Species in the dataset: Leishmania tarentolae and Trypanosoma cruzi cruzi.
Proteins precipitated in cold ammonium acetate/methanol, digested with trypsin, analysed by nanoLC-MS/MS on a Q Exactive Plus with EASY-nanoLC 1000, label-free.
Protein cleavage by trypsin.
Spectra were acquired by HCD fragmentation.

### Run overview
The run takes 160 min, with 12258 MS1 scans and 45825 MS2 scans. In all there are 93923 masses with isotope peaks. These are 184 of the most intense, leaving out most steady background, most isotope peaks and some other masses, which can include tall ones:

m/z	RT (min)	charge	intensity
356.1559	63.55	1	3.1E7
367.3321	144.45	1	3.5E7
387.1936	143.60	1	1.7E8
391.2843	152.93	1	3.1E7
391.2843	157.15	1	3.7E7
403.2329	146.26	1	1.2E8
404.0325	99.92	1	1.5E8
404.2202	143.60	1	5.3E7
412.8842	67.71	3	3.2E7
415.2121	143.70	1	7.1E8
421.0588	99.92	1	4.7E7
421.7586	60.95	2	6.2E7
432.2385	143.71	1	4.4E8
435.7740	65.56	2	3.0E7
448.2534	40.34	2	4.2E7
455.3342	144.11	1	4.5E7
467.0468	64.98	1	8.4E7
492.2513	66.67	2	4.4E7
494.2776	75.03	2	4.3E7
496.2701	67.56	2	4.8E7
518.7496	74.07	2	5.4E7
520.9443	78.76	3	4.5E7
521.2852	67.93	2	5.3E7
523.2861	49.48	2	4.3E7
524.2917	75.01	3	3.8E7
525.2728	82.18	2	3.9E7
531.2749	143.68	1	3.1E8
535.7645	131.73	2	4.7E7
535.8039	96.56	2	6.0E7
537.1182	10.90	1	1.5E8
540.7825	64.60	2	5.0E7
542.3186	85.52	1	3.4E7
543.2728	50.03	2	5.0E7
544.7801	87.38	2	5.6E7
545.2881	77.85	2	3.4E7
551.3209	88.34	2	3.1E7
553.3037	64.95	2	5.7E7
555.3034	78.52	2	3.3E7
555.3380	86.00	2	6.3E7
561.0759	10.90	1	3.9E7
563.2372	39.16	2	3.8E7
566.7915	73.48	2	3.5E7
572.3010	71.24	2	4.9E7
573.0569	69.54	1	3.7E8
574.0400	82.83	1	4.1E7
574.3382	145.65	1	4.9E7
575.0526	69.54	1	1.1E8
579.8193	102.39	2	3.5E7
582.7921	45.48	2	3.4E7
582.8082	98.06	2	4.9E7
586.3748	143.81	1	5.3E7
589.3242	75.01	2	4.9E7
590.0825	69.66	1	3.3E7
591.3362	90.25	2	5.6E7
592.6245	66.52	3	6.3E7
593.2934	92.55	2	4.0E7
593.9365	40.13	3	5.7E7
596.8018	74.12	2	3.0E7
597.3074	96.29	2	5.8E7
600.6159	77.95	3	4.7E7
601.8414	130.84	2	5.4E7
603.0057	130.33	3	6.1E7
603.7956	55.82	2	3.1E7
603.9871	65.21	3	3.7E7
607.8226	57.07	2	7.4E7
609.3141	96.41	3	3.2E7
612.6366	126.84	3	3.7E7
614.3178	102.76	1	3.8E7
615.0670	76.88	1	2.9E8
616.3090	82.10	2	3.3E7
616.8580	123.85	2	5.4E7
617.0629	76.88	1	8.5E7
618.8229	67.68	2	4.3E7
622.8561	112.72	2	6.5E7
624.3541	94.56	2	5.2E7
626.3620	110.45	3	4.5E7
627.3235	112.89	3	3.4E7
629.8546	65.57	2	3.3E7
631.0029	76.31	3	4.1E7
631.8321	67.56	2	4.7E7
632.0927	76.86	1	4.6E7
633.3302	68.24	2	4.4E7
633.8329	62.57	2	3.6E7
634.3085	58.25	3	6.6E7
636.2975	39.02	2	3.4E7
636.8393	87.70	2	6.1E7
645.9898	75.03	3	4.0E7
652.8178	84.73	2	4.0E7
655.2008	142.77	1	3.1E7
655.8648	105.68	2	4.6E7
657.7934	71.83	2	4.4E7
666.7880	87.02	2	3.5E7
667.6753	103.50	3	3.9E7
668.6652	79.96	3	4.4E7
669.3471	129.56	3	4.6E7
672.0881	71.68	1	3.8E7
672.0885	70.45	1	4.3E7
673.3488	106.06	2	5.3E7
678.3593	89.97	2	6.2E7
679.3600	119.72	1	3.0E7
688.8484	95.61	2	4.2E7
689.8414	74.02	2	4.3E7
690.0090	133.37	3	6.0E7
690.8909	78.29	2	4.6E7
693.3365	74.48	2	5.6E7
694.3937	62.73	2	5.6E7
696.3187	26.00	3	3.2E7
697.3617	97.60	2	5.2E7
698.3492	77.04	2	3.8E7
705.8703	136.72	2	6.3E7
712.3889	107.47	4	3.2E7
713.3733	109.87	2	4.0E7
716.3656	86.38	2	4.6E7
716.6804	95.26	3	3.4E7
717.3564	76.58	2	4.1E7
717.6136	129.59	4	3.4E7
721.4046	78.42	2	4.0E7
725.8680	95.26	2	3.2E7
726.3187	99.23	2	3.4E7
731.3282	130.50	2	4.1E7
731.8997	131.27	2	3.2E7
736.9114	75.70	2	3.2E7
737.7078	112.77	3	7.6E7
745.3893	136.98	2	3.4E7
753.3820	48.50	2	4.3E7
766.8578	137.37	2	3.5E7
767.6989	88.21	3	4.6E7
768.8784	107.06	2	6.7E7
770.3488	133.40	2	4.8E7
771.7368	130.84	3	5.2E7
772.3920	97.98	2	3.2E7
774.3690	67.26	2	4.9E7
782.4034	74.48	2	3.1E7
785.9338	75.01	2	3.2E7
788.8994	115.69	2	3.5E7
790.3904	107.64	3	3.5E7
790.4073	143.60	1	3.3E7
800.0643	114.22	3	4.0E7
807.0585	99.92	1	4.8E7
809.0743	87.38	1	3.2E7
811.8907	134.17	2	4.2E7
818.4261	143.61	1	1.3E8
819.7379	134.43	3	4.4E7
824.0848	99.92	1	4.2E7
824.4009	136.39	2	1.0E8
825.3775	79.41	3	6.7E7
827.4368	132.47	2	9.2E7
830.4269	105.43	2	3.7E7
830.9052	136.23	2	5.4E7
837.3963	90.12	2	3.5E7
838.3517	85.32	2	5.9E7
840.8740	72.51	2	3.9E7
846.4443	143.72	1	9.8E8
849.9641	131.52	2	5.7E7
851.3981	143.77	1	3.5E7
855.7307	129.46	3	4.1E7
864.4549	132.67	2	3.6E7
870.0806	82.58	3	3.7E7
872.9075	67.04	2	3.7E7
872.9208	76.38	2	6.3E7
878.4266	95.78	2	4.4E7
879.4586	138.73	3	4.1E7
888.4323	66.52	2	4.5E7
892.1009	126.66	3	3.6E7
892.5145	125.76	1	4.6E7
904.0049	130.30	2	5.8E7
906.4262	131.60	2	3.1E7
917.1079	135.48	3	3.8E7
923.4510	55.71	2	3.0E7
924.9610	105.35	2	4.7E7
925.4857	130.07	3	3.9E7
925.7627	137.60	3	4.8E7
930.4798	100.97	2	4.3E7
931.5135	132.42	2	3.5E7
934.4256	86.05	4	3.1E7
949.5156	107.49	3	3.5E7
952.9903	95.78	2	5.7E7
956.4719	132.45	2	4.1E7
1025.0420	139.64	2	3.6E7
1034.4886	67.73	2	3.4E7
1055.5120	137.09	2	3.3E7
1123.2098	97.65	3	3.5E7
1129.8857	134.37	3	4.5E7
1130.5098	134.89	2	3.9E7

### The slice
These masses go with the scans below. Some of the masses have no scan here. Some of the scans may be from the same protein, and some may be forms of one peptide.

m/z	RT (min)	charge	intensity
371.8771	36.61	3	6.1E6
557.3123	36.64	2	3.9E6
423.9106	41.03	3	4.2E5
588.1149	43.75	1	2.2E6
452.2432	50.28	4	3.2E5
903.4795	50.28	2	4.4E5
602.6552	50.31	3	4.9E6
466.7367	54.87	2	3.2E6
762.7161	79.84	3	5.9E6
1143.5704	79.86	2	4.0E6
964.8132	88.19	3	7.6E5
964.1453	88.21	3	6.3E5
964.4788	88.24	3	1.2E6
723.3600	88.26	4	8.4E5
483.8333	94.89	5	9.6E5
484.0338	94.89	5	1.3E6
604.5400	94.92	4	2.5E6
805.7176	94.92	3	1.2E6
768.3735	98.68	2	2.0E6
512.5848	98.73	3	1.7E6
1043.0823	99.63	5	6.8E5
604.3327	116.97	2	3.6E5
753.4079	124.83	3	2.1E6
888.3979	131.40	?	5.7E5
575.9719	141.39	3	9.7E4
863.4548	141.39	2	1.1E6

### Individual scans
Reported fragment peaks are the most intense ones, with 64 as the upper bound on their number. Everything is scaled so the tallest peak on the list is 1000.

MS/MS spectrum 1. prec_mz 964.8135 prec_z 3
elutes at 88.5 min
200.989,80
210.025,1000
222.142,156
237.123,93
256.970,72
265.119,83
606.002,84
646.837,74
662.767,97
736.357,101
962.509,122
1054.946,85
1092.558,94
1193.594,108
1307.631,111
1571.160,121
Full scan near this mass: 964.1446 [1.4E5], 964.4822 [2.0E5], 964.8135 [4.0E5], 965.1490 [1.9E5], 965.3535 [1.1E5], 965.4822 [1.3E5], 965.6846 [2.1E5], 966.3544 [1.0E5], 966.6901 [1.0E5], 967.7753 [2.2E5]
Top candidate: YTNTQKPIIC[+57.0215]HNLDTETSGC[+57.0215]VVLAR isolated at M+2
Certainty: 60%
Runners-up: none found
Fragment ions: 962.509 is y9; 1307.631 is y12; 736.357 is b6; 237.123 is a2; 265.119 is b2

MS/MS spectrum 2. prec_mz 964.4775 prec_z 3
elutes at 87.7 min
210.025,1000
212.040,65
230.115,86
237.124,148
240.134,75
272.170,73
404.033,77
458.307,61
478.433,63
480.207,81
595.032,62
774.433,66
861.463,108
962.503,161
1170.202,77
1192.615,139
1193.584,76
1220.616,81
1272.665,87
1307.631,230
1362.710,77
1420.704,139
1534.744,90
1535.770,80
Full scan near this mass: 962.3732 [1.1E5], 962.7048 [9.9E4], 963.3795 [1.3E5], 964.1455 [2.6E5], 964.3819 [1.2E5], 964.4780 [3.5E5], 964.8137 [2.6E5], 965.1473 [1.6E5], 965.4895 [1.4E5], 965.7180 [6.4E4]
Top candidate: YTNTQKPIIC[+57.0215]HNLDTETSGC[+57.0215]VVLAR isolated at M+1
Certainty: 85%
Runners-up: none found
Fragment ions: 1307.631 is y12; 962.503 is y9; 237.124 is a2; 1192.615 is y11; 1420.704 is y13; 861.463 is y8; 1534.744 is y14; 480.207 is b4; 774.433 is y7; 458.307 is y4

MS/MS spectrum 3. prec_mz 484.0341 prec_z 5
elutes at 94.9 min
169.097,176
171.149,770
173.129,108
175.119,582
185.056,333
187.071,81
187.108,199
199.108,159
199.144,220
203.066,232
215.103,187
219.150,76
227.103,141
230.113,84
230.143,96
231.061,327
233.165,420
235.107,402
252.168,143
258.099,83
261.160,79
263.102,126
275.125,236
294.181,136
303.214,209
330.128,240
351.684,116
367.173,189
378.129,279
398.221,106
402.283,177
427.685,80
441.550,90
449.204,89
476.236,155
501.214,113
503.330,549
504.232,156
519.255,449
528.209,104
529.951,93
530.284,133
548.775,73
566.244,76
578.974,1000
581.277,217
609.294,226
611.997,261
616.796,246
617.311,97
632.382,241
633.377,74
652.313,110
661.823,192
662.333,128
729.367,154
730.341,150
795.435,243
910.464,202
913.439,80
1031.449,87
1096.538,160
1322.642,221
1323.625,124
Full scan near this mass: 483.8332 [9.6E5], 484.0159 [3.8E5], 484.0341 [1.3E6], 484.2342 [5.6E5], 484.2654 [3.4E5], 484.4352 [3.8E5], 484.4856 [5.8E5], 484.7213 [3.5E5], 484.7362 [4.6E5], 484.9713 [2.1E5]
Top candidate: VDDFITQHHPEWDYETVKR isolated at M+1
Certainty: 99%
Runners-up: none found
Fragment ions: 175.119 is y1; 503.330 is y4; 378.129 is int DDF; 795.435 is y6; 330.128 is b3; 609.294 is y14+++; 1322.642 is y10; 303.214 is y2; 910.464 is y7; 187.108 is a2; 661.823 is y10++; 367.173 is int TQH; 215.103 is b2; 402.283 is y3; 1096.538 is y8; 504.232 is int TQHH; 252.168 is y4++; 398.221 is y6++; 528.209 is int PEWD; 441.550 is y10+++; 913.439 is y14++; 548.775 is y8++

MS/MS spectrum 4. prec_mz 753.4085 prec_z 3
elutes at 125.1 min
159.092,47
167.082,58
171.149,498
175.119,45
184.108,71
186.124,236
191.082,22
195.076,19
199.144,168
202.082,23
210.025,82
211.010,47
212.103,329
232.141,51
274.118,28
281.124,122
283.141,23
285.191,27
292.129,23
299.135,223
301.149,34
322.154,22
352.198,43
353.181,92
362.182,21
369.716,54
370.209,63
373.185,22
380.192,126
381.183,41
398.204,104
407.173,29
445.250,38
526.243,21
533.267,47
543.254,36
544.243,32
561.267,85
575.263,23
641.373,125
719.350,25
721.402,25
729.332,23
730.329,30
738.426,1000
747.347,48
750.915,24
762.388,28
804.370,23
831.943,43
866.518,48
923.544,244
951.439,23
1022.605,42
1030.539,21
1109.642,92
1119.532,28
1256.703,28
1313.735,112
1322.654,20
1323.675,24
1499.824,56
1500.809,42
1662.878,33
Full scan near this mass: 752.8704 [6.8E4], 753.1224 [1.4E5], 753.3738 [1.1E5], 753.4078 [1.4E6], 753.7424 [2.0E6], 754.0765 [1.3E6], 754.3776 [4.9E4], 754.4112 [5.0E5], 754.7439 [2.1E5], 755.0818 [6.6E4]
Top candidate: VVPNSVYWGFSVGKPPVNVGR
Certainty: 99%
Runners-up: none found
Fragment ions: 738.426 is y7; 171.149 is a2; 212.103 is int PN; 923.544 is y9; 186.124 is int GK; 299.135 is int PNS; 199.144 is b2; 641.373 is y6; 281.124 is int PNS-H2O; 1313.735 is y13; 398.204 is int VPNS; 1109.642 is y11; 561.267 is int PNSVY; 184.108 is int PN-CO; 370.209 is int VNVG; 1499.824 is y14; 369.716 is y7++; 232.141 is y2; 747.347 is int PNSVYW; 866.518 is y8; 159.092 is imm W; 175.119 is y1; 831.943 is y15++; 1022.605 is y10; 445.250 is y4; 301.149 is int NSV; 1662.878 is y15; 407.173 is int YWG; 274.118 is int GFS-H2O; 1256.703 is y12; 285.191 is int VGK; 721.402 is y7-NH3; 292.129 is int GFS; 283.141 is int NSV-H2O; 202.082 is int NS; 1030.539 is y19++

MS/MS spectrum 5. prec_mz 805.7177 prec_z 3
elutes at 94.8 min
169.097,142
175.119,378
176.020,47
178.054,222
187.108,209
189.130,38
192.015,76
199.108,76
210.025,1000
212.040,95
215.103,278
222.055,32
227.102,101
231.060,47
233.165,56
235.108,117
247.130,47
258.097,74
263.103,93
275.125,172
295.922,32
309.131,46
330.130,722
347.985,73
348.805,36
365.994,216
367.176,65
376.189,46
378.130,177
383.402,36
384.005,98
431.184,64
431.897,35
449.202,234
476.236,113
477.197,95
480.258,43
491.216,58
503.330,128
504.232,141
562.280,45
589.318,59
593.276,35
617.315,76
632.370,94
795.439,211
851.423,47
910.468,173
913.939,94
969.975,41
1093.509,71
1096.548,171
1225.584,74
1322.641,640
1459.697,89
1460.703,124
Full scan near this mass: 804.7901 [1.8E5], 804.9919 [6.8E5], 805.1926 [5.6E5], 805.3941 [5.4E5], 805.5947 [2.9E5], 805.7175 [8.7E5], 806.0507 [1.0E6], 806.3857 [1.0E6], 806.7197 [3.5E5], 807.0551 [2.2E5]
Top candidate: VDDFITQHHPEWDYETVKR
Certainty: 99%
Runners-up: none found
Fragment ions: 330.130 is b3; 1322.641 is y10; 175.119 is y1; 215.103 is b2; 449.202 is a4; 795.439 is y6; 187.108 is a2; 378.130 is int DDF; 910.468 is y7; 275.125 is int HH; 1096.548 is y8; 504.232 is int TQHH; 503.330 is y4; 1460.703 is y11 13C; 235.108 is int DF-CO; 227.102 is int PE; 477.197 is b4; 632.370 is y5; 263.103 is int DF; 1459.697 is y11; 199.108 is int PE-CO; 1225.584 is y9; 1093.509 is b9; 491.216 is int DDFI; 247.130 is int HH-CO; 231.060 is int DD; 376.189 is int DFI; 480.258 is int ITQH; 969.975 is y15++

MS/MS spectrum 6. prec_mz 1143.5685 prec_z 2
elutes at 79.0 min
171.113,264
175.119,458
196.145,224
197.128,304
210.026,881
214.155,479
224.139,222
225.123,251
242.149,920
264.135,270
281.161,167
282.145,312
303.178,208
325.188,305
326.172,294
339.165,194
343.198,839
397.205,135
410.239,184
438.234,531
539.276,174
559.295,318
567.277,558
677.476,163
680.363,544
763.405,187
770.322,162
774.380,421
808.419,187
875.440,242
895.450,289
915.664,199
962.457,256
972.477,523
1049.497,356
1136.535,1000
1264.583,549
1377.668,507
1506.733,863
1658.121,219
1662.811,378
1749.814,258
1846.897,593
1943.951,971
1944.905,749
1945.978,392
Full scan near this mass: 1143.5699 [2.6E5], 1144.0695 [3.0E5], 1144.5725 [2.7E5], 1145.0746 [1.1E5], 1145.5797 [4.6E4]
Top candidate: QLTPPSGVELQSSSTSQQQQR
Certainty: 99%
Runners-up: none found
Fragment ions: 1136.535 is y10; 1943.951 is y18; 242.149 is b2; 1506.733 is y13; 343.198 is b3; 1846.897 is y17; 567.277 is int PPSGVE; 1264.583 is y11; 438.234 is int PPSGV; 972.477 is y18++; 1377.668 is y12; 214.155 is a2; 175.119 is y1; 774.380 is y6; 1662.811 is y15; 1049.497 is y9; 559.295 is y4; 282.145 is int PPS; 325.188 is b3-H2O; 326.172 is b3-NH3; 264.135 is int PPS-H2O; 1749.814 is y16; 962.457 is y8; 225.123 is b2-NH3; 875.440 is y7; 224.139 is b2-H2O; 303.178 is y2; 339.165 is int PPSG; 763.405 is b8-NH3

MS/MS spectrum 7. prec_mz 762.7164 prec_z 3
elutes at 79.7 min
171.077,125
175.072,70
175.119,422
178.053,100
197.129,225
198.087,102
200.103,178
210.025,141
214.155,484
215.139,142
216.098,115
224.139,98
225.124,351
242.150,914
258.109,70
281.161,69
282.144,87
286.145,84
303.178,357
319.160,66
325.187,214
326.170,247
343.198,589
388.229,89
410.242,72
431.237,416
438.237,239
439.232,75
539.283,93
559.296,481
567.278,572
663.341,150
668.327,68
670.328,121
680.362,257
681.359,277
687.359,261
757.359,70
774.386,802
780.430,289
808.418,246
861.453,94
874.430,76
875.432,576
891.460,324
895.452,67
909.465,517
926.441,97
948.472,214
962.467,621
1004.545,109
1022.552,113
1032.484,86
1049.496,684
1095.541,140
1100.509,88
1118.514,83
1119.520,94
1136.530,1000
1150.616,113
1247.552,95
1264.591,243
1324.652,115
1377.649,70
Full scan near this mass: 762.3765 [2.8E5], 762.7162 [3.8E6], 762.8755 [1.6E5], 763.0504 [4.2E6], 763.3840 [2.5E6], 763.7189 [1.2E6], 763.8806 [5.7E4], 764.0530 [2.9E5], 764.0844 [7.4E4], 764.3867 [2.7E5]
Same neutral mass as scan 6, at another charge. Recurring here: scan 6's y2, y4, y6, y7, y8, y9, y10 and y11.
Top candidate: QLTPPSGVELQSSSTSQQQQR
Certainty: 99%
Runners-up: none found
Fragment ions: 1136.530 is y10; 242.150 is b2; 774.386 is y6; 1049.496 is y9; 962.467 is y8; 343.198 is b3; 875.432 is y7; 567.278 is int PPSGVE; 909.465 is b9; 214.155 is a2; 559.296 is y4; 175.119 is y1; 431.237 is y3; 303.178 is y2; 225.124 is b2-NH3; 891.460 is b9-H2O; 780.430 is b8; 681.359 is b7; 687.359 is y5; 326.170 is b3-NH3; 1264.591 is y11; 438.237 is int PPSGV; 197.129 is int LT-H2O; 325.187 is b3-H2O; 663.341 is b7-H2O; 215.139 is int LT; 670.328 is y5-NH3; 216.098 is int QS; 1150.616 is b11; 1022.552 is b10; 1004.545 is b10-H2O; 198.087 is int QS-H2O; 224.139 is b2-H2O; 1247.552 is y11-NH3; 1119.520 is y10-H2O 13C; 282.144 is int PPS; 1118.514 is y10-H2O; 757.359 is y6-NH3; 175.072 is int SS

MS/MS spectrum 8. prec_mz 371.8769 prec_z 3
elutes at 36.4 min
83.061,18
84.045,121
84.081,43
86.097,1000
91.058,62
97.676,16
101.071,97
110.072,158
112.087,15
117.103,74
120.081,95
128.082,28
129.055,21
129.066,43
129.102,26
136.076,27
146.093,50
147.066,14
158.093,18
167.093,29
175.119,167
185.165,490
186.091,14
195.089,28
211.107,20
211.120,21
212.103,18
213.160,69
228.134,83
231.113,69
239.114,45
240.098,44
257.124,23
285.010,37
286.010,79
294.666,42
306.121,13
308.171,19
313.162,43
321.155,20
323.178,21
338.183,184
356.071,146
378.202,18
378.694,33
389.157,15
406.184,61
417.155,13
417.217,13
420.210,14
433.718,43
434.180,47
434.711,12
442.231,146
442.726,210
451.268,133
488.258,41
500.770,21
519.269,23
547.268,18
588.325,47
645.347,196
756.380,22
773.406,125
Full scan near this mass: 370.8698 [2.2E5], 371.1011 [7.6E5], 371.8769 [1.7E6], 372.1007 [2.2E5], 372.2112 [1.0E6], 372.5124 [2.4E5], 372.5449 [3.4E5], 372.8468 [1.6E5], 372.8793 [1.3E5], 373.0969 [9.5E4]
Top candidate: LVQQGHIYR
Certainty: 99%
Runners-up: none found
Fragment ions: 86.097 is imm L/I; 185.165 is a2; 442.726 is y7-NH3++; 645.347 is y5; 338.183 is y2; 175.119 is y1; 110.072 is imm H; 451.268 is y3; 773.406 is y6; 84.045 is imm Q-NH3; 101.071 is imm Q; 228.134 is int VQ; 213.160 is b2; 588.325 is y4; 294.666 is y4++; 378.694 is y6-NH3++; 167.093 is int GH-CO; 195.089 is int GH; 136.076 is imm Y; 257.124 is int QQ; 756.380 is y6-NH3; 323.178 is y5++; 500.770 is y8++; 321.155 is y2-NH3; 308.171 is int GHI; 158.093 is y1-NH3; 112.087 is imm R-NH3

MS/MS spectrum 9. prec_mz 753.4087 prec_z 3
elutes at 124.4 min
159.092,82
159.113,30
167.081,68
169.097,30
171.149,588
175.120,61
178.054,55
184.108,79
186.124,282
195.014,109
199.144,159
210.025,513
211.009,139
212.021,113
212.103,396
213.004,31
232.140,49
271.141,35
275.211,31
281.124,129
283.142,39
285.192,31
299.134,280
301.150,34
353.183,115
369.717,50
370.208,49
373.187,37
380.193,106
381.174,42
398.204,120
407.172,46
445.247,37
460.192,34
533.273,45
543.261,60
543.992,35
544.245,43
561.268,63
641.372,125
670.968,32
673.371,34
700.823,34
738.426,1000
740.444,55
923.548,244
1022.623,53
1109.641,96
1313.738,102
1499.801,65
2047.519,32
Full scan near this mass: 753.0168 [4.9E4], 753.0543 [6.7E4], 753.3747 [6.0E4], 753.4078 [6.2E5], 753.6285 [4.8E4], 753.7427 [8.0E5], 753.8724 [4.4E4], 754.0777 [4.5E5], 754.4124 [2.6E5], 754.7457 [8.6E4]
Same precursor as scan 4. Shared peaks include that scan's y6, y7, y7++, y9, y10, y11, y13 and y14.
Top candidate: VVPNSVYWGFSVGKPPVNVGR
Certainty: 99%
Runners-up: none found
Fragment ions: 738.426 is y7; 171.149 is a2; 212.103 is int PN; 186.124 is int GK; 299.134 is int PNS; 923.548 is y9; 199.144 is b2; 281.124 is int PNS-H2O; 641.372 is y6; 398.204 is int VPNS; 1313.738 is y13; 1109.641 is y11; 159.092 is imm W; 184.108 is int PN-CO; 1499.801 is y14; 561.268 is int PNSVY; 175.120 is y1; 1022.623 is y10; 369.717 is y7++; 232.140 is y2; 370.208 is int VNVG; 407.172 is int YWG; 283.142 is int NSV-H2O; 445.247 is y4; 271.141 is int NVG; 301.150 is int NSV; 285.192 is int VGK

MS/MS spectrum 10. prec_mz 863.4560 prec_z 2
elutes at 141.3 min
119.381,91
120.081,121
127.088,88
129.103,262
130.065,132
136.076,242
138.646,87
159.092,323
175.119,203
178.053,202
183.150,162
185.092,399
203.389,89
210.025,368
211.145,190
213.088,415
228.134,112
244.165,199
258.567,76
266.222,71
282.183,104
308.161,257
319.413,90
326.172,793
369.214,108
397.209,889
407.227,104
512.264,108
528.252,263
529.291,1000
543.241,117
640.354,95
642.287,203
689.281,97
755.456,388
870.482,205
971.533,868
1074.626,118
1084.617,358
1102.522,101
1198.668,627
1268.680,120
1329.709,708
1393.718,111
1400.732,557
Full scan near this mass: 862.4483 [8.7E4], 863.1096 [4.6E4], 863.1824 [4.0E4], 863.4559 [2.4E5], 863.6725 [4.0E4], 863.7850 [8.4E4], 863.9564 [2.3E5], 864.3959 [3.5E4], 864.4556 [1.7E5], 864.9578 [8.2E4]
Top candidate: DPLAMNITDLLPAWR
Certainty: 99%
Runners-up: none found
Fragment ions: 529.291 is y4; 397.209 is b4; 971.533 is y8; 326.172 is b3; 1329.709 is y11; 1198.668 is y10; 1400.732 is y12; 213.088 is b2; 185.092 is a2; 755.456 is y6; 1084.617 is y9; 159.092 is imm W; 528.252 is b5; 308.161 is b3-H2O; 870.482 is y7; 175.119 is y1; 642.287 is b6; 211.145 is int PL; 183.150 is int PL-CO; 228.134 is int NI; 369.214 is a4; 512.264 is y4-NH3; 282.183 is int PLA; 640.354 is int PLAMNI

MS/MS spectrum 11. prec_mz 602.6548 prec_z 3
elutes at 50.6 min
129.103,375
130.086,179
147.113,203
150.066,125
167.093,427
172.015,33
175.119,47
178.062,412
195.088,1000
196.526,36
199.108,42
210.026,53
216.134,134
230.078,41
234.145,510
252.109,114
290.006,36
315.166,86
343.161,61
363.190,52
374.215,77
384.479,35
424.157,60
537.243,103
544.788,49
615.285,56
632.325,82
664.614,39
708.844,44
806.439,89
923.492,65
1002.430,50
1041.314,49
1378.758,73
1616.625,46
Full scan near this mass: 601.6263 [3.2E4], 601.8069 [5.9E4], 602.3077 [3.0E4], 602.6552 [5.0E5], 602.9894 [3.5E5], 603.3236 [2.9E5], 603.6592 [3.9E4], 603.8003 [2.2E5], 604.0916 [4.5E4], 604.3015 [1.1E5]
Top candidate: GHGGDIIVARPTPTAESK
Certainty: 90%
Runners-up: none found
Fragment ions: 195.088 is b2; 234.145 is y2; 167.093 is a2; 129.103 is y1-H2O; 147.113 is y1; 130.086 is y1-NH3; 216.134 is y2-H2O; 252.109 is b3; 537.243 is b6; 806.439 is y16++; 632.325 is y6; 343.161 is int GGDI; 424.157 is b5; 363.190 is y3; 199.108 is int PT; 230.078 is int GGD

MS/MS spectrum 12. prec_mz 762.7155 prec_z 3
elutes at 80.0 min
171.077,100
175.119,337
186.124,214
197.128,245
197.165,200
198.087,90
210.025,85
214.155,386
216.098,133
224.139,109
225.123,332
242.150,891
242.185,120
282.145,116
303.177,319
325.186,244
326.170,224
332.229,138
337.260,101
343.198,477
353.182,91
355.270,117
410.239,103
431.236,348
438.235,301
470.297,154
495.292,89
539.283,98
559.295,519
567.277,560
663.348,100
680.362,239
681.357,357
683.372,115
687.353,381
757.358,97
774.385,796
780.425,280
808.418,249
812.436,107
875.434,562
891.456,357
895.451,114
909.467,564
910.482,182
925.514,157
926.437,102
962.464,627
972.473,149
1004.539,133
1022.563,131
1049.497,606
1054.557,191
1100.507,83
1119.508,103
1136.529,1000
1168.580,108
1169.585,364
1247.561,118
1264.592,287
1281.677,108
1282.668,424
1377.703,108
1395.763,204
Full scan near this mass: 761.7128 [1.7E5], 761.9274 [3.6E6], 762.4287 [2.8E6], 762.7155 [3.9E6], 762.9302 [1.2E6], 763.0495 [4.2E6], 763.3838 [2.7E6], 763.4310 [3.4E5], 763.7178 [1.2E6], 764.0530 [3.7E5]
Same neutral mass as scan 6, at another charge. Shared peaks include that scan's y4, y6, y7, y8, y9, y10, y11 and y18++.
Top candidate: QLTPPSGVELQSSSTSQQQQR
Certainty: 99%
Runners-up: none found
Fragment ions: 1136.529 is y10; 242.150 is b2; 774.385 is y6; 962.464 is y8; 1049.497 is y9; 909.467 is b9; 875.434 is y7; 567.277 is int PPSGVE; 559.295 is y4; 343.198 is b3; 214.155 is a2; 687.353 is y5; 891.456 is b9-H2O; 681.357 is b7; 431.236 is y3; 175.119 is y1; 225.123 is b2-NH3; 303.177 is y2; 438.235 is int PPSGV; 1264.592 is y11; 780.425 is b8; 325.186 is b3-H2O; 326.170 is b3-NH3; 972.473 is y18++; 1004.539 is b10-H2O; 216.098 is int QS; 1247.561 is y11-NH3; 282.145 is int PPS; 224.139 is b2-H2O; 1119.508 is y10-NH3; 663.348 is b7-H2O; 757.358 is y6-NH3; 198.087 is int QS-H2O

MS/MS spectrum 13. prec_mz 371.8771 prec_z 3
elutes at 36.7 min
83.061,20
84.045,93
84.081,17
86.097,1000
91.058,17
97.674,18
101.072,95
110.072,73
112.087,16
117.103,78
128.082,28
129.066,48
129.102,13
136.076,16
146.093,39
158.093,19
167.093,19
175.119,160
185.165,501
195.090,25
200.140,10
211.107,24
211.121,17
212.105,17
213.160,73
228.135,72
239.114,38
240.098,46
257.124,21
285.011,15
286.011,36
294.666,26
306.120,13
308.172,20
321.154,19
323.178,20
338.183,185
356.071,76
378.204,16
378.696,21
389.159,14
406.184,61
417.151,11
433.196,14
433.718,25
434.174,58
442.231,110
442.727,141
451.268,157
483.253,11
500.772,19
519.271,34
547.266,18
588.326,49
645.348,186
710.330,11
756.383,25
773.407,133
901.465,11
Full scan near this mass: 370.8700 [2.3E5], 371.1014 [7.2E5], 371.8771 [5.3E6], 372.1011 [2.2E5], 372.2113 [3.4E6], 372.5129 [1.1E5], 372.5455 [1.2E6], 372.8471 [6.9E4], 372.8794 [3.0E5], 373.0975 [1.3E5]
Same precursor as scan 8 and at about the same time. Recurring here: scan 8's y2, y3, y4, y4++, y5, y5++, y6 and y8++.
Top candidate: LVQQGHIYR
Certainty: 99%
Runners-up: none found
Fragment ions: 86.097 is imm L/I; 185.165 is a2; 645.348 is y5; 338.183 is y2; 175.119 is y1; 451.268 is y3; 442.727 is y7-NH3++; 773.407 is y6; 101.072 is imm Q; 84.045 is imm Q-NH3; 110.072 is imm H; 213.160 is b2; 228.135 is int VQ; 588.326 is y4; 294.666 is y4++; 756.383 is y6-NH3; 257.124 is int QQ; 378.696 is y6-NH3++; 323.178 is y5++; 308.172 is int GHI; 321.154 is y2-NH3; 158.093 is y1-NH3; 500.772 is y8++; 136.076 is imm Y; 112.087 is imm R-NH3; 901.465 is y7; 200.140 is int VQ-CO

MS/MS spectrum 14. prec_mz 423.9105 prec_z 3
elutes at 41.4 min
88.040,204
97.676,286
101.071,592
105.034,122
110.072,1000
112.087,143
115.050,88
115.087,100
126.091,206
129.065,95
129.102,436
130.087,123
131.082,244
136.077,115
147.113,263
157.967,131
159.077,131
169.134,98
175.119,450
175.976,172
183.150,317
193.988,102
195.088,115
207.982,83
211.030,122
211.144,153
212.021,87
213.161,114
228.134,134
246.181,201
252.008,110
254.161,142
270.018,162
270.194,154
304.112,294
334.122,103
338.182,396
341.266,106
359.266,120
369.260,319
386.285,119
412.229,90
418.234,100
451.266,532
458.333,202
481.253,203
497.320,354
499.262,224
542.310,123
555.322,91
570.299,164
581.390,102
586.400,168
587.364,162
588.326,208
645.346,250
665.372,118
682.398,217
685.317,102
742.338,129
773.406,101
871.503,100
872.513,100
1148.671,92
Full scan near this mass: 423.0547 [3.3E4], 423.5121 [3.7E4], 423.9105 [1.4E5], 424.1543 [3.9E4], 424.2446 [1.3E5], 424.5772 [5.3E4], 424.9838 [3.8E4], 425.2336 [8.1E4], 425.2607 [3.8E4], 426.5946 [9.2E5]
Against scan 13, the neutral mass is about 156.10 Da heavier. The peaks in common include that scan's y1, y2, y3, y4, y5 and y6. Moved by the same mass: that scan's b2 to 369.260 (b3 here).
Top candidate: RLVQQGHIYR
Certainty: 99%
Runners-up: none found
Fragment ions: 110.072 is imm H; 101.071 is imm Q; 451.266 is y3; 175.119 is y1; 338.182 is y2; 497.320 is b4; 369.260 is b3; 645.346 is y5; 682.398 is b6; 588.326 is y4; 270.194 is b2; 112.087 is imm R-NH3; 665.372 is b6-NH3; 136.077 is imm Y; 341.266 is a3; 773.406 is y6; 418.234 is p-NH3+++

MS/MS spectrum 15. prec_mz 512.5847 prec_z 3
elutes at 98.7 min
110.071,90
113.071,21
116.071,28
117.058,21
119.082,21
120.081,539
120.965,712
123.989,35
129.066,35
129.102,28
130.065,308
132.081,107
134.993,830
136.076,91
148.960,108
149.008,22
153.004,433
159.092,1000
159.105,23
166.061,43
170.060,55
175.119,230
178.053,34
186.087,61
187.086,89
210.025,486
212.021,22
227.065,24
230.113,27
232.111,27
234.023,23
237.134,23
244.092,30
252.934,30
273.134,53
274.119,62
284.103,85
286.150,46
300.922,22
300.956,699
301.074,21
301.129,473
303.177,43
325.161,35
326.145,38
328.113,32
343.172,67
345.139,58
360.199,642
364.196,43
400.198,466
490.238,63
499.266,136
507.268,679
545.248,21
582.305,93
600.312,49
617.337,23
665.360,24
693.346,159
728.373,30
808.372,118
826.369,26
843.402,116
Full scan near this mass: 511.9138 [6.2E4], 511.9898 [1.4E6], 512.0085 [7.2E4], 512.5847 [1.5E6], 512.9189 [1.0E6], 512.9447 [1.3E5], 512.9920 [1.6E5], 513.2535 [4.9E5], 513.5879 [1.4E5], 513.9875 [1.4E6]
Top candidate: YHVVTQDWFGQR
Certainty: 99%
Runners-up: none found
Fragment ions: 159.092 is imm W; 507.268 is y4; 360.199 is y3; 120.081 is imm F; 301.129 is b2; 400.198 is b3; 175.119 is y1; 693.346 is y5; 499.266 is b4; 808.372 is y6; 843.402 is b7; 582.305 is b5-H2O; 136.076 is imm Y; 110.071 is imm H; 343.172 is y3-NH3; 490.238 is y4-NH3; 186.087 is int GQ; 345.139 is int TQD; 273.134 is a2; 600.312 is b5; 286.150 is y2-NH3; 303.177 is y2; 244.092 is int QD; 728.373 is b6; 230.113 is int TQ; 826.369 is b7-NH3; 237.134 is int HV

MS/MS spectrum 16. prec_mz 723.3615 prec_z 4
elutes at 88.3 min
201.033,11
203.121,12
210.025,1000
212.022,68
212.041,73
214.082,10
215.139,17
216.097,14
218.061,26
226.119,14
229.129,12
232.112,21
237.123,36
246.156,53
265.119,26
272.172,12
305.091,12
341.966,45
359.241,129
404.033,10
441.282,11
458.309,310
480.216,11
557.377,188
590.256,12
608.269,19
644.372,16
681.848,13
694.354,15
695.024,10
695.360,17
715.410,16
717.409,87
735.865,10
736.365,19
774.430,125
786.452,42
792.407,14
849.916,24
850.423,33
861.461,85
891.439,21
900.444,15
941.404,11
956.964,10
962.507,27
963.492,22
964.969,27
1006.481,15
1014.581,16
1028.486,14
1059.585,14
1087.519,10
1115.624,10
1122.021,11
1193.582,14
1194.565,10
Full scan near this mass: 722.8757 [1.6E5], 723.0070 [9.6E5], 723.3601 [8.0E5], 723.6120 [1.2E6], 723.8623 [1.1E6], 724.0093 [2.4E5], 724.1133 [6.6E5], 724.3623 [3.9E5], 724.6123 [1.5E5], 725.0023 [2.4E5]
Top candidate: YTNTQKPIIC[+57.0215]HNLDTETSGC[+57.0215]VVLAR
Certainty: 99%
Runners-up: none found
Fragment ions: 458.309 is y4; 557.377 is y5; 359.241 is y3; 774.430 is y7; 717.409 is y6; 861.461 is y8; 246.156 is y2; 237.123 is a2; 850.423 is b14++ 13C; 962.507 is y9; 964.969 is b16++; 265.119 is b2; 218.061 is int GC[+57.0215]; 849.916 is b14++; 891.439 is b15-H2O++; 736.365 is b6; 608.269 is b5; 1006.481 is b17-H2O++; 900.444 is b15++; 216.097 is int TN; 1059.585 is b9; 792.407 is b13++; 590.256 is b5-H2O; 229.129 is y2-NH3; 305.091 is int SGC[+57.0215]; 441.282 is y4-NH3; 480.216 is b4; 1087.519 is b19++; 735.865 is b12++

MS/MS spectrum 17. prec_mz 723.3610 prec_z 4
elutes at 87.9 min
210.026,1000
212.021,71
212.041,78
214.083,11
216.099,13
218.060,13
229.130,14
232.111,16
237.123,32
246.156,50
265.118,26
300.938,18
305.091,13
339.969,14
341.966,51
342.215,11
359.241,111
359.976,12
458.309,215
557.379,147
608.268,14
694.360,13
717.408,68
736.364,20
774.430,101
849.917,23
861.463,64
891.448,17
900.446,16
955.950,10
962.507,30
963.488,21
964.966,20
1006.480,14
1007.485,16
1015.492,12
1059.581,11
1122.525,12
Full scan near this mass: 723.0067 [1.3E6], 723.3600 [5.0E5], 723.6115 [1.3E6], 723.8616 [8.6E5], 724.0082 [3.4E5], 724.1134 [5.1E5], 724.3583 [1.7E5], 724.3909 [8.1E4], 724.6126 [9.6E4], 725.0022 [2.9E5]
Same precursor as scan 16 and at about the same time. Shared peaks include that scan's y2, y3, y4, y5, y6, y7, y8 and y9.
Top candidate: YTNTQKPIIC[+57.0215]HNLDTETSGC[+57.0215]VVLAR
Certainty: 99%
Runners-up: none found
Fragment ions: 458.309 is y4; 557.379 is y5; 359.241 is y3; 774.430 is y7; 717.408 is y6; 861.463 is y8; 246.156 is y2; 237.123 is a2; 962.507 is y9; 265.118 is b2; 849.917 is b14++; 736.364 is b6; 964.966 is b16++; 900.446 is b15++; 1006.480 is b17-H2O++; 229.130 is y2-NH3; 608.268 is b5; 218.060 is int GC[+57.0215]; 305.091 is int SGC[+57.0215]; 216.099 is int TN; 1015.492 is b17++; 342.215 is y3-NH3; 1059.581 is b9; 955.950 is b16-H2O++

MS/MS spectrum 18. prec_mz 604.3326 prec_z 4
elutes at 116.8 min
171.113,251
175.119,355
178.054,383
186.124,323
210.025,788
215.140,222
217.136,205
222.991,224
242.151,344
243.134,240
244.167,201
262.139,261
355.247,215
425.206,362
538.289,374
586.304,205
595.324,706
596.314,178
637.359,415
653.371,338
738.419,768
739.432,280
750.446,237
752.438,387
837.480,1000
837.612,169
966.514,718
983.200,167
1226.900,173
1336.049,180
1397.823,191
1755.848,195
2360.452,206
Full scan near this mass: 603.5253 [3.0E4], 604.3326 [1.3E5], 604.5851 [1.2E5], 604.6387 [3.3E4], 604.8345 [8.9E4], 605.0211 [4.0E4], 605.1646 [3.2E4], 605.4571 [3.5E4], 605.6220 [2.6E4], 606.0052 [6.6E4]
Compared with scan 9, the neutral mass is about 156.10 Da heavier. Shared peaks include scan 9's y1 and y7. Shifted by that mass: scan 9's b2 to 355.247 (b3 here).
Top candidate: RVVPNSVYWGFSVGKPPVNVGR
Certainty: 60%
Runners-up: none found
Fragment ions: 738.419 is y7; 752.438 is b7; 175.119 is y1; 653.371 is b6; 355.247 is b3

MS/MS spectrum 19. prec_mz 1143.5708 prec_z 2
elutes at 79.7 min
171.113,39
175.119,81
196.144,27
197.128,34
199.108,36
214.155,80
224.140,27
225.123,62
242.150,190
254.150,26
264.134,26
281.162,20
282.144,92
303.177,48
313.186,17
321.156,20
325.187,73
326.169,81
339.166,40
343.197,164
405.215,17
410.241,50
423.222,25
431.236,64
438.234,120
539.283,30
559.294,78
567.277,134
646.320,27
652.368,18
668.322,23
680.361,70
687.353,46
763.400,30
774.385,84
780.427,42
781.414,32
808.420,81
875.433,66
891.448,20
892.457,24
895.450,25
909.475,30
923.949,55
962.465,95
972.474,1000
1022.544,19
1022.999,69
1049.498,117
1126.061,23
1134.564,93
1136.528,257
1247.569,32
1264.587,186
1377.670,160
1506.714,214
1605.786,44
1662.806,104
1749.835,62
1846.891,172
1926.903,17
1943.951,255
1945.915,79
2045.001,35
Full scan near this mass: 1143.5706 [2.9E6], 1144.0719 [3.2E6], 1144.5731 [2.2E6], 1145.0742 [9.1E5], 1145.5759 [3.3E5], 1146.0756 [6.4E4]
Same neutral mass as scan 7, at another charge and at about the same time. Recurring here: scan 7's y4, y5, y6, y7, y8, y9, y10 and y11.
Top candidate: QLTPPSGVELQSSSTSQQQQR
Certainty: 99%
Runners-up: none found
Fragment ions: 972.474 is y18++; 1136.528 is y10; 1943.951 is y18; 1506.714 is y13; 242.150 is b2; 1264.587 is y11; 1846.891 is y17; 343.197 is b3; 1377.670 is y12; 567.277 is int PPSGVE; 438.234 is int PPSGV; 1049.498 is y9; 1662.806 is y15; 962.465 is y8; 1134.564 is p-H2O++; 282.144 is int PPS; 774.385 is y6; 175.119 is y1; 326.169 is b3-NH3; 214.155 is a2; 559.294 is y4; 325.187 is b3-H2O; 1022.999 is y19++; 875.433 is y7; 431.236 is y3; 225.123 is b2-NH3; 1749.835 is y16; 923.949 is y17++; 303.177 is y2; 687.353 is y5; 1605.786 is y14; 780.427 is b8; 339.166 is int PPSG; 171.113 is int TP-CO; 199.108 is int TP; 2045.001 is y19; 1247.569 is y11-NH3; 909.475 is b9; 763.400 is b8-NH3; 224.140 is b2-H2O; 264.134 is int PPS-H2O; 423.222 is b4-NH3; 1022.544 is b10; 1926.903 is y18-NH3

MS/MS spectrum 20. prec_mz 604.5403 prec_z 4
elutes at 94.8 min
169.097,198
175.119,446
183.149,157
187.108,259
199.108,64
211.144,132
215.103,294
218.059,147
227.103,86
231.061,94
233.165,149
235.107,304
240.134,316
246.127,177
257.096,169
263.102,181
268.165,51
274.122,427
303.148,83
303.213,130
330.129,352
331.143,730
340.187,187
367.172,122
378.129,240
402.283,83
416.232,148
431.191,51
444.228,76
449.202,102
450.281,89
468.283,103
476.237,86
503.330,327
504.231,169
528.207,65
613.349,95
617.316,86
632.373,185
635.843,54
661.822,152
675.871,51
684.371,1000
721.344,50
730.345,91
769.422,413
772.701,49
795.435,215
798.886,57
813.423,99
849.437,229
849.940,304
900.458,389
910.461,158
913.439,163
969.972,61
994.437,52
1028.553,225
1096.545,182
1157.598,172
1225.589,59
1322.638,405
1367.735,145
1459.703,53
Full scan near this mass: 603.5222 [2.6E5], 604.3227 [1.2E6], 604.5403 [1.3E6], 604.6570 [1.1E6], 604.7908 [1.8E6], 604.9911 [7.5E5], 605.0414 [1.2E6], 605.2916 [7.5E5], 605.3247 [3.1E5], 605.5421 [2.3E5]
Same neutral mass as scan 5, in a different charge state and at about the same time. The peaks in common include that scan's y5, y6, y7, y8, y9, y10, y11 and y15++.
Top candidate: VDDFITQHHPEWDYETVKR
Certainty: 99%
Runners-up: none found
Fragment ions: 175.119 is y1; 1322.638 is y10; 330.129 is b3; 503.330 is y4; 215.103 is b2; 187.108 is a2; 378.129 is int DDF; 795.435 is y6; 632.373 is y5; 1096.545 is y8; 504.231 is int TQHH; 913.439 is y14++; 910.461 is y7; 661.822 is y10++; 303.213 is y2; 367.172 is int TQH; 730.345 is y11++; 402.283 is y3; 528.207 is int PEWD; 969.972 is y15++; 1225.589 is y9; 798.886 is y12++; 1459.703 is y11; 721.344 is y11-H2O++; 772.701 is y18+++
Further peaks fit a co-eluting peptide: LC[+57.0215]GLPLEKSEAYFKR, 3+, precursor 604.32. Ions: 274.122 is b2; 331.143 is b3; 444.228 is b4; 450.281 is y3; 613.349 is y4; 813.423 is y6; 900.458 is y7; 1028.553 is y8; 1157.598 is y9; 1367.735 is y11

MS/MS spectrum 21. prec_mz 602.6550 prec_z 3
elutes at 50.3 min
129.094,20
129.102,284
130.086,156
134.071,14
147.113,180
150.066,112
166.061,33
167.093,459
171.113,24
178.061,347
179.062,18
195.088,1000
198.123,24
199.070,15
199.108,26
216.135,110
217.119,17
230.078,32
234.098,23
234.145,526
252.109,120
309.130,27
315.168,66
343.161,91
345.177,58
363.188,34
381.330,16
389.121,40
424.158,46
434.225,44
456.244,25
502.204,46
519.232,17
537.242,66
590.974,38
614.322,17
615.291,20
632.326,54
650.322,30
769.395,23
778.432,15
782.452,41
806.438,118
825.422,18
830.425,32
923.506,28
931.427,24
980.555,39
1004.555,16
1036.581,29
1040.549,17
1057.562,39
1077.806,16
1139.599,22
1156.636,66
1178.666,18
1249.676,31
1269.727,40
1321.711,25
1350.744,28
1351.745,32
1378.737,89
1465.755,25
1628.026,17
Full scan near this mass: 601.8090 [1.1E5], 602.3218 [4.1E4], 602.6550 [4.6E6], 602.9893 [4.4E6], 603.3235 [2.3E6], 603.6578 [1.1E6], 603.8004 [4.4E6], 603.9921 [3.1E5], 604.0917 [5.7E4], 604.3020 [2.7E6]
The same precursor as scan 11 and at about the same time. The peaks in common include that scan's b3, b5, b6, y1, y2, y3, y6 and y16++.
Top candidate: GHGGDIIVARPTPTAESK
Certainty: 99%
Runners-up: none found
Fragment ions: 195.088 is b2; 234.145 is y2; 167.093 is a2; 129.102 is y1-H2O; 147.113 is y1; 130.086 is y1-NH3; 252.109 is b3; 806.438 is y16++; 216.135 is y2-H2O; 343.161 is int GGDI; 537.242 is b6; 1156.636 is y11; 345.177 is y3-H2O; 632.326 is y6; 424.158 is b5; 434.225 is y4; 1269.727 is y12; 1057.562 is y10; 363.188 is y3; 830.425 is y8; 230.078 is int GGD; 650.322 is b7; 309.130 is b4; 199.108 is int PT; 171.113 is int VA; 234.098 is b3-H2O; 1139.599 is y11-NH3; 217.119 is y2-NH3; 519.232 is b6-H2O

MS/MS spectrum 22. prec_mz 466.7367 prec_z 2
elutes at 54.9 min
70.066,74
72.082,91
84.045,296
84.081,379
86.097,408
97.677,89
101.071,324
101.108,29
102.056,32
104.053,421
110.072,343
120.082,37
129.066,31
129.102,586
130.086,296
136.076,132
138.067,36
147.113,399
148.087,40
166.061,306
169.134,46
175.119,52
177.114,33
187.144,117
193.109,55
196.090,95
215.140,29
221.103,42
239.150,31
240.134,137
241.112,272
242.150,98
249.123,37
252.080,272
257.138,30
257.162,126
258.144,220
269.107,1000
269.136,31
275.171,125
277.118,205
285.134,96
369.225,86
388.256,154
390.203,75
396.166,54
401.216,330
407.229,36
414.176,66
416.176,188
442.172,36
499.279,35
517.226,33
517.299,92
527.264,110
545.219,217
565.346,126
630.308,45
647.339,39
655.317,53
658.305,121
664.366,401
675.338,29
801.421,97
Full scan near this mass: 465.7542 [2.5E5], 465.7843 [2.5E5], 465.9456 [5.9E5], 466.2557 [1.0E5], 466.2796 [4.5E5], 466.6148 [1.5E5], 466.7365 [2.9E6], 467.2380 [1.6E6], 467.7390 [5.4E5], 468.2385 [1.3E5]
Top candidate: MHFEIQK
Certainty: 99%
Runners-up: none found
Fragment ions: 269.107 is b2; 129.102 is y1-H2O; 104.053 is imm M; 86.097 is imm L/I; 664.366 is y5; 147.113 is y1; 84.081 is imm K-NH3; 110.072 is imm H; 401.216 is y6++; 101.071 is imm Q; 84.045 is imm E-H2O; 130.086 is y1-NH3; 241.112 is a2; 258.144 is y2-NH3; 545.219 is b4; 277.118 is int FE; 416.176 is b3; 388.256 is y3; 257.162 is y2-H2O; 275.171 is y2; 658.305 is b5; 527.264 is int HFEI; 242.150 is int IQ; 801.421 is y6; 285.134 is int HF; 517.299 is y4; 390.203 is int FEI; 414.176 is int HFE; 396.166 is int HFE-H2O; 630.308 is a5; 647.339 is y5-NH3; 120.082 is imm F; 249.123 is int FE-CO; 517.226 is a4; 102.056 is imm E; 257.138 is int HF-CO; 101.108 is imm K

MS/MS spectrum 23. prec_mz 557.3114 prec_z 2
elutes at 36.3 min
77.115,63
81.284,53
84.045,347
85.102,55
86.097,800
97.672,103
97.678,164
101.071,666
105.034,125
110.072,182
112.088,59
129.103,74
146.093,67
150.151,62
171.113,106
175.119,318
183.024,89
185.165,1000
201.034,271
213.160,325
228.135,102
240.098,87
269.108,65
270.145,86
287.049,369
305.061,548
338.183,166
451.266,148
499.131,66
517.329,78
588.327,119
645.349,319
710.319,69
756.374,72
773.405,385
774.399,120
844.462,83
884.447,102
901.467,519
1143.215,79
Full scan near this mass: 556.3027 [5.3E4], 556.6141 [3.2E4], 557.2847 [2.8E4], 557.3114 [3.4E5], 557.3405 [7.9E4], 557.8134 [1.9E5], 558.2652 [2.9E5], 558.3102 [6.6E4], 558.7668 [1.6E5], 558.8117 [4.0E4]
Same neutral mass as scan 8, in a different charge state and at about the same time. The peaks in common include scan 8's b2, y1, y2, y3, y4, y5 and y6.
Top candidate: LVQQGHIYR
Certainty: 99%
Runners-up: none found
Fragment ions: 185.165 is a2; 86.097 is imm L/I; 101.071 is imm Q; 901.467 is y7; 773.405 is y6; 84.045 is imm Q-NH3; 213.160 is b2; 645.349 is y5; 175.119 is y1; 110.072 is imm H; 338.183 is y2; 451.266 is y3; 588.327 is y4; 884.447 is y7-NH3; 228.135 is int VQ; 756.374 is y6-NH3; 112.088 is imm R-NH3

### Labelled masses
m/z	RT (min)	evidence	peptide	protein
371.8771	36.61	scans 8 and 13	LVQQGHIYR	Pseudouridylate synthase RPUSD4, mitochondrial (A0A640K7I0)
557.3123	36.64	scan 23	LVQQGHIYR	Pseudouridylate synthase RPUSD4, mitochondrial (A0A640K7I0)
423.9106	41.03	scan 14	RLVQQGHIYR	Pseudouridylate synthase RPUSD4, mitochondrial (A0A640K7I0)
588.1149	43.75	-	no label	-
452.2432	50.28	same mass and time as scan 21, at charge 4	GHGGDIIVARPTPTAESK	Pseudouridylate synthase RPUSD4, mitochondrial (A0A640K7I0)
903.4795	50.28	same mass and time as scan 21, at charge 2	GHGGDIIVARPTPTAESK	Pseudouridylate synthase RPUSD4, mitochondrial (A0A640K7I0)
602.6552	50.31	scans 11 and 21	GHGGDIIVARPTPTAESK	Pseudouridylate synthase RPUSD4, mitochondrial (A0A640K7I0)
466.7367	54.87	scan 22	MHFEIQK	Pseudouridylate synthase RPUSD4, mitochondrial (A0A640K7I0)
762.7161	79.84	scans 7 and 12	QLTPPSGVELQSSSTSQQQQR	Pseudouridylate synthase RPUSD4, mitochondrial (A0A640K7I0)
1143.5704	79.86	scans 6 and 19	QLTPPSGVELQSSSTSQQQQR	Pseudouridylate synthase RPUSD4, mitochondrial (A0A640K7I0)
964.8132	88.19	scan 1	YTNTQKPIIC[+57.0215]HNLDTETSGC[+57.0215]VVLAR isolated at M+2 (uncertain)	Pseudouridylate synthase RPUSD4, mitochondrial (A0A640K7I0), if the peptide is right
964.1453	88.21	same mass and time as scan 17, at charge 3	YTNTQKPIIC[+57.0215]HNLDTETSGC[+57.0215]VVLAR	Pseudouridylate synthase RPUSD4, mitochondrial (A0A640K7I0)
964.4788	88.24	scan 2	YTNTQKPIIC[+57.0215]HNLDTETSGC[+57.0215]VVLAR isolated at M+1	Pseudouridylate synthase RPUSD4, mitochondrial (A0A640K7I0)
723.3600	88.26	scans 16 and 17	YTNTQKPIIC[+57.0215]HNLDTETSGC[+57.0215]VVLAR	Pseudouridylate synthase RPUSD4, mitochondrial (A0A640K7I0)
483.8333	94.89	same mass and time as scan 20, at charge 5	VDDFITQHHPEWDYETVKR	Pseudouridylate synthase RPUSD4, mitochondrial (A0A640K7I0)
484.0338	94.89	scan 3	VDDFITQHHPEWDYETVKR isolated at M+1	Pseudouridylate synthase RPUSD4, mitochondrial (A0A640K7I0)
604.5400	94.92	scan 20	VDDFITQHHPEWDYETVKR	Pseudouridylate synthase RPUSD4, mitochondrial (A0A640K7I0)
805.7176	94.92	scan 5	VDDFITQHHPEWDYETVKR	Pseudouridylate synthase RPUSD4, mitochondrial (A0A640K7I0)
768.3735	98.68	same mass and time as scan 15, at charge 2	YHVVTQDWFGQR	Pseudouridylate synthase RPUSD4, mitochondrial (A0A640K7I0)
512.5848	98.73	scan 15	YHVVTQDWFGQR	Pseudouridylate synthase RPUSD4, mitochondrial (A0A640K7I0)
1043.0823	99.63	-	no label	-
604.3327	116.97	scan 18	RVVPNSVYWGFSVGKPPVNVGR (uncertain)	Pseudouridylate synthase RPUSD4, mitochondrial (A0A640K7I0), if the peptide is right
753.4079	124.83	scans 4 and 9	VVPNSVYWGFSVGKPPVNVGR	Pseudouridylate synthase RPUSD4, mitochondrial (A0A640K7I0)
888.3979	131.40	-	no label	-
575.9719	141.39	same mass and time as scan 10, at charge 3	DPLAMNITDLLPAWR	Pseudouridylate synthase RPUSD4, mitochondrial (A0A640K7I0)
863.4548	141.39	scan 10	DPLAMNITDLLPAWR	Pseudouridylate synthase RPUSD4, mitochondrial (A0A640K7I0)

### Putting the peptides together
- Scans 2, 3, 4, 5, 6, 7, 8, 9, 10, 11, 12, 13, 14, 15, 16, 17, 19, 20, 21, 22 and 23: 10 peptides of Pseudouridylate synthase RPUSD4, mitochondrial (LtaPh_0102800, A0A640K7I0). These scans cover residues 57-96, 129-149, 189-228, 244-264 and 267-291 of its 412 residues. Scans 1 and 18 may belong here too.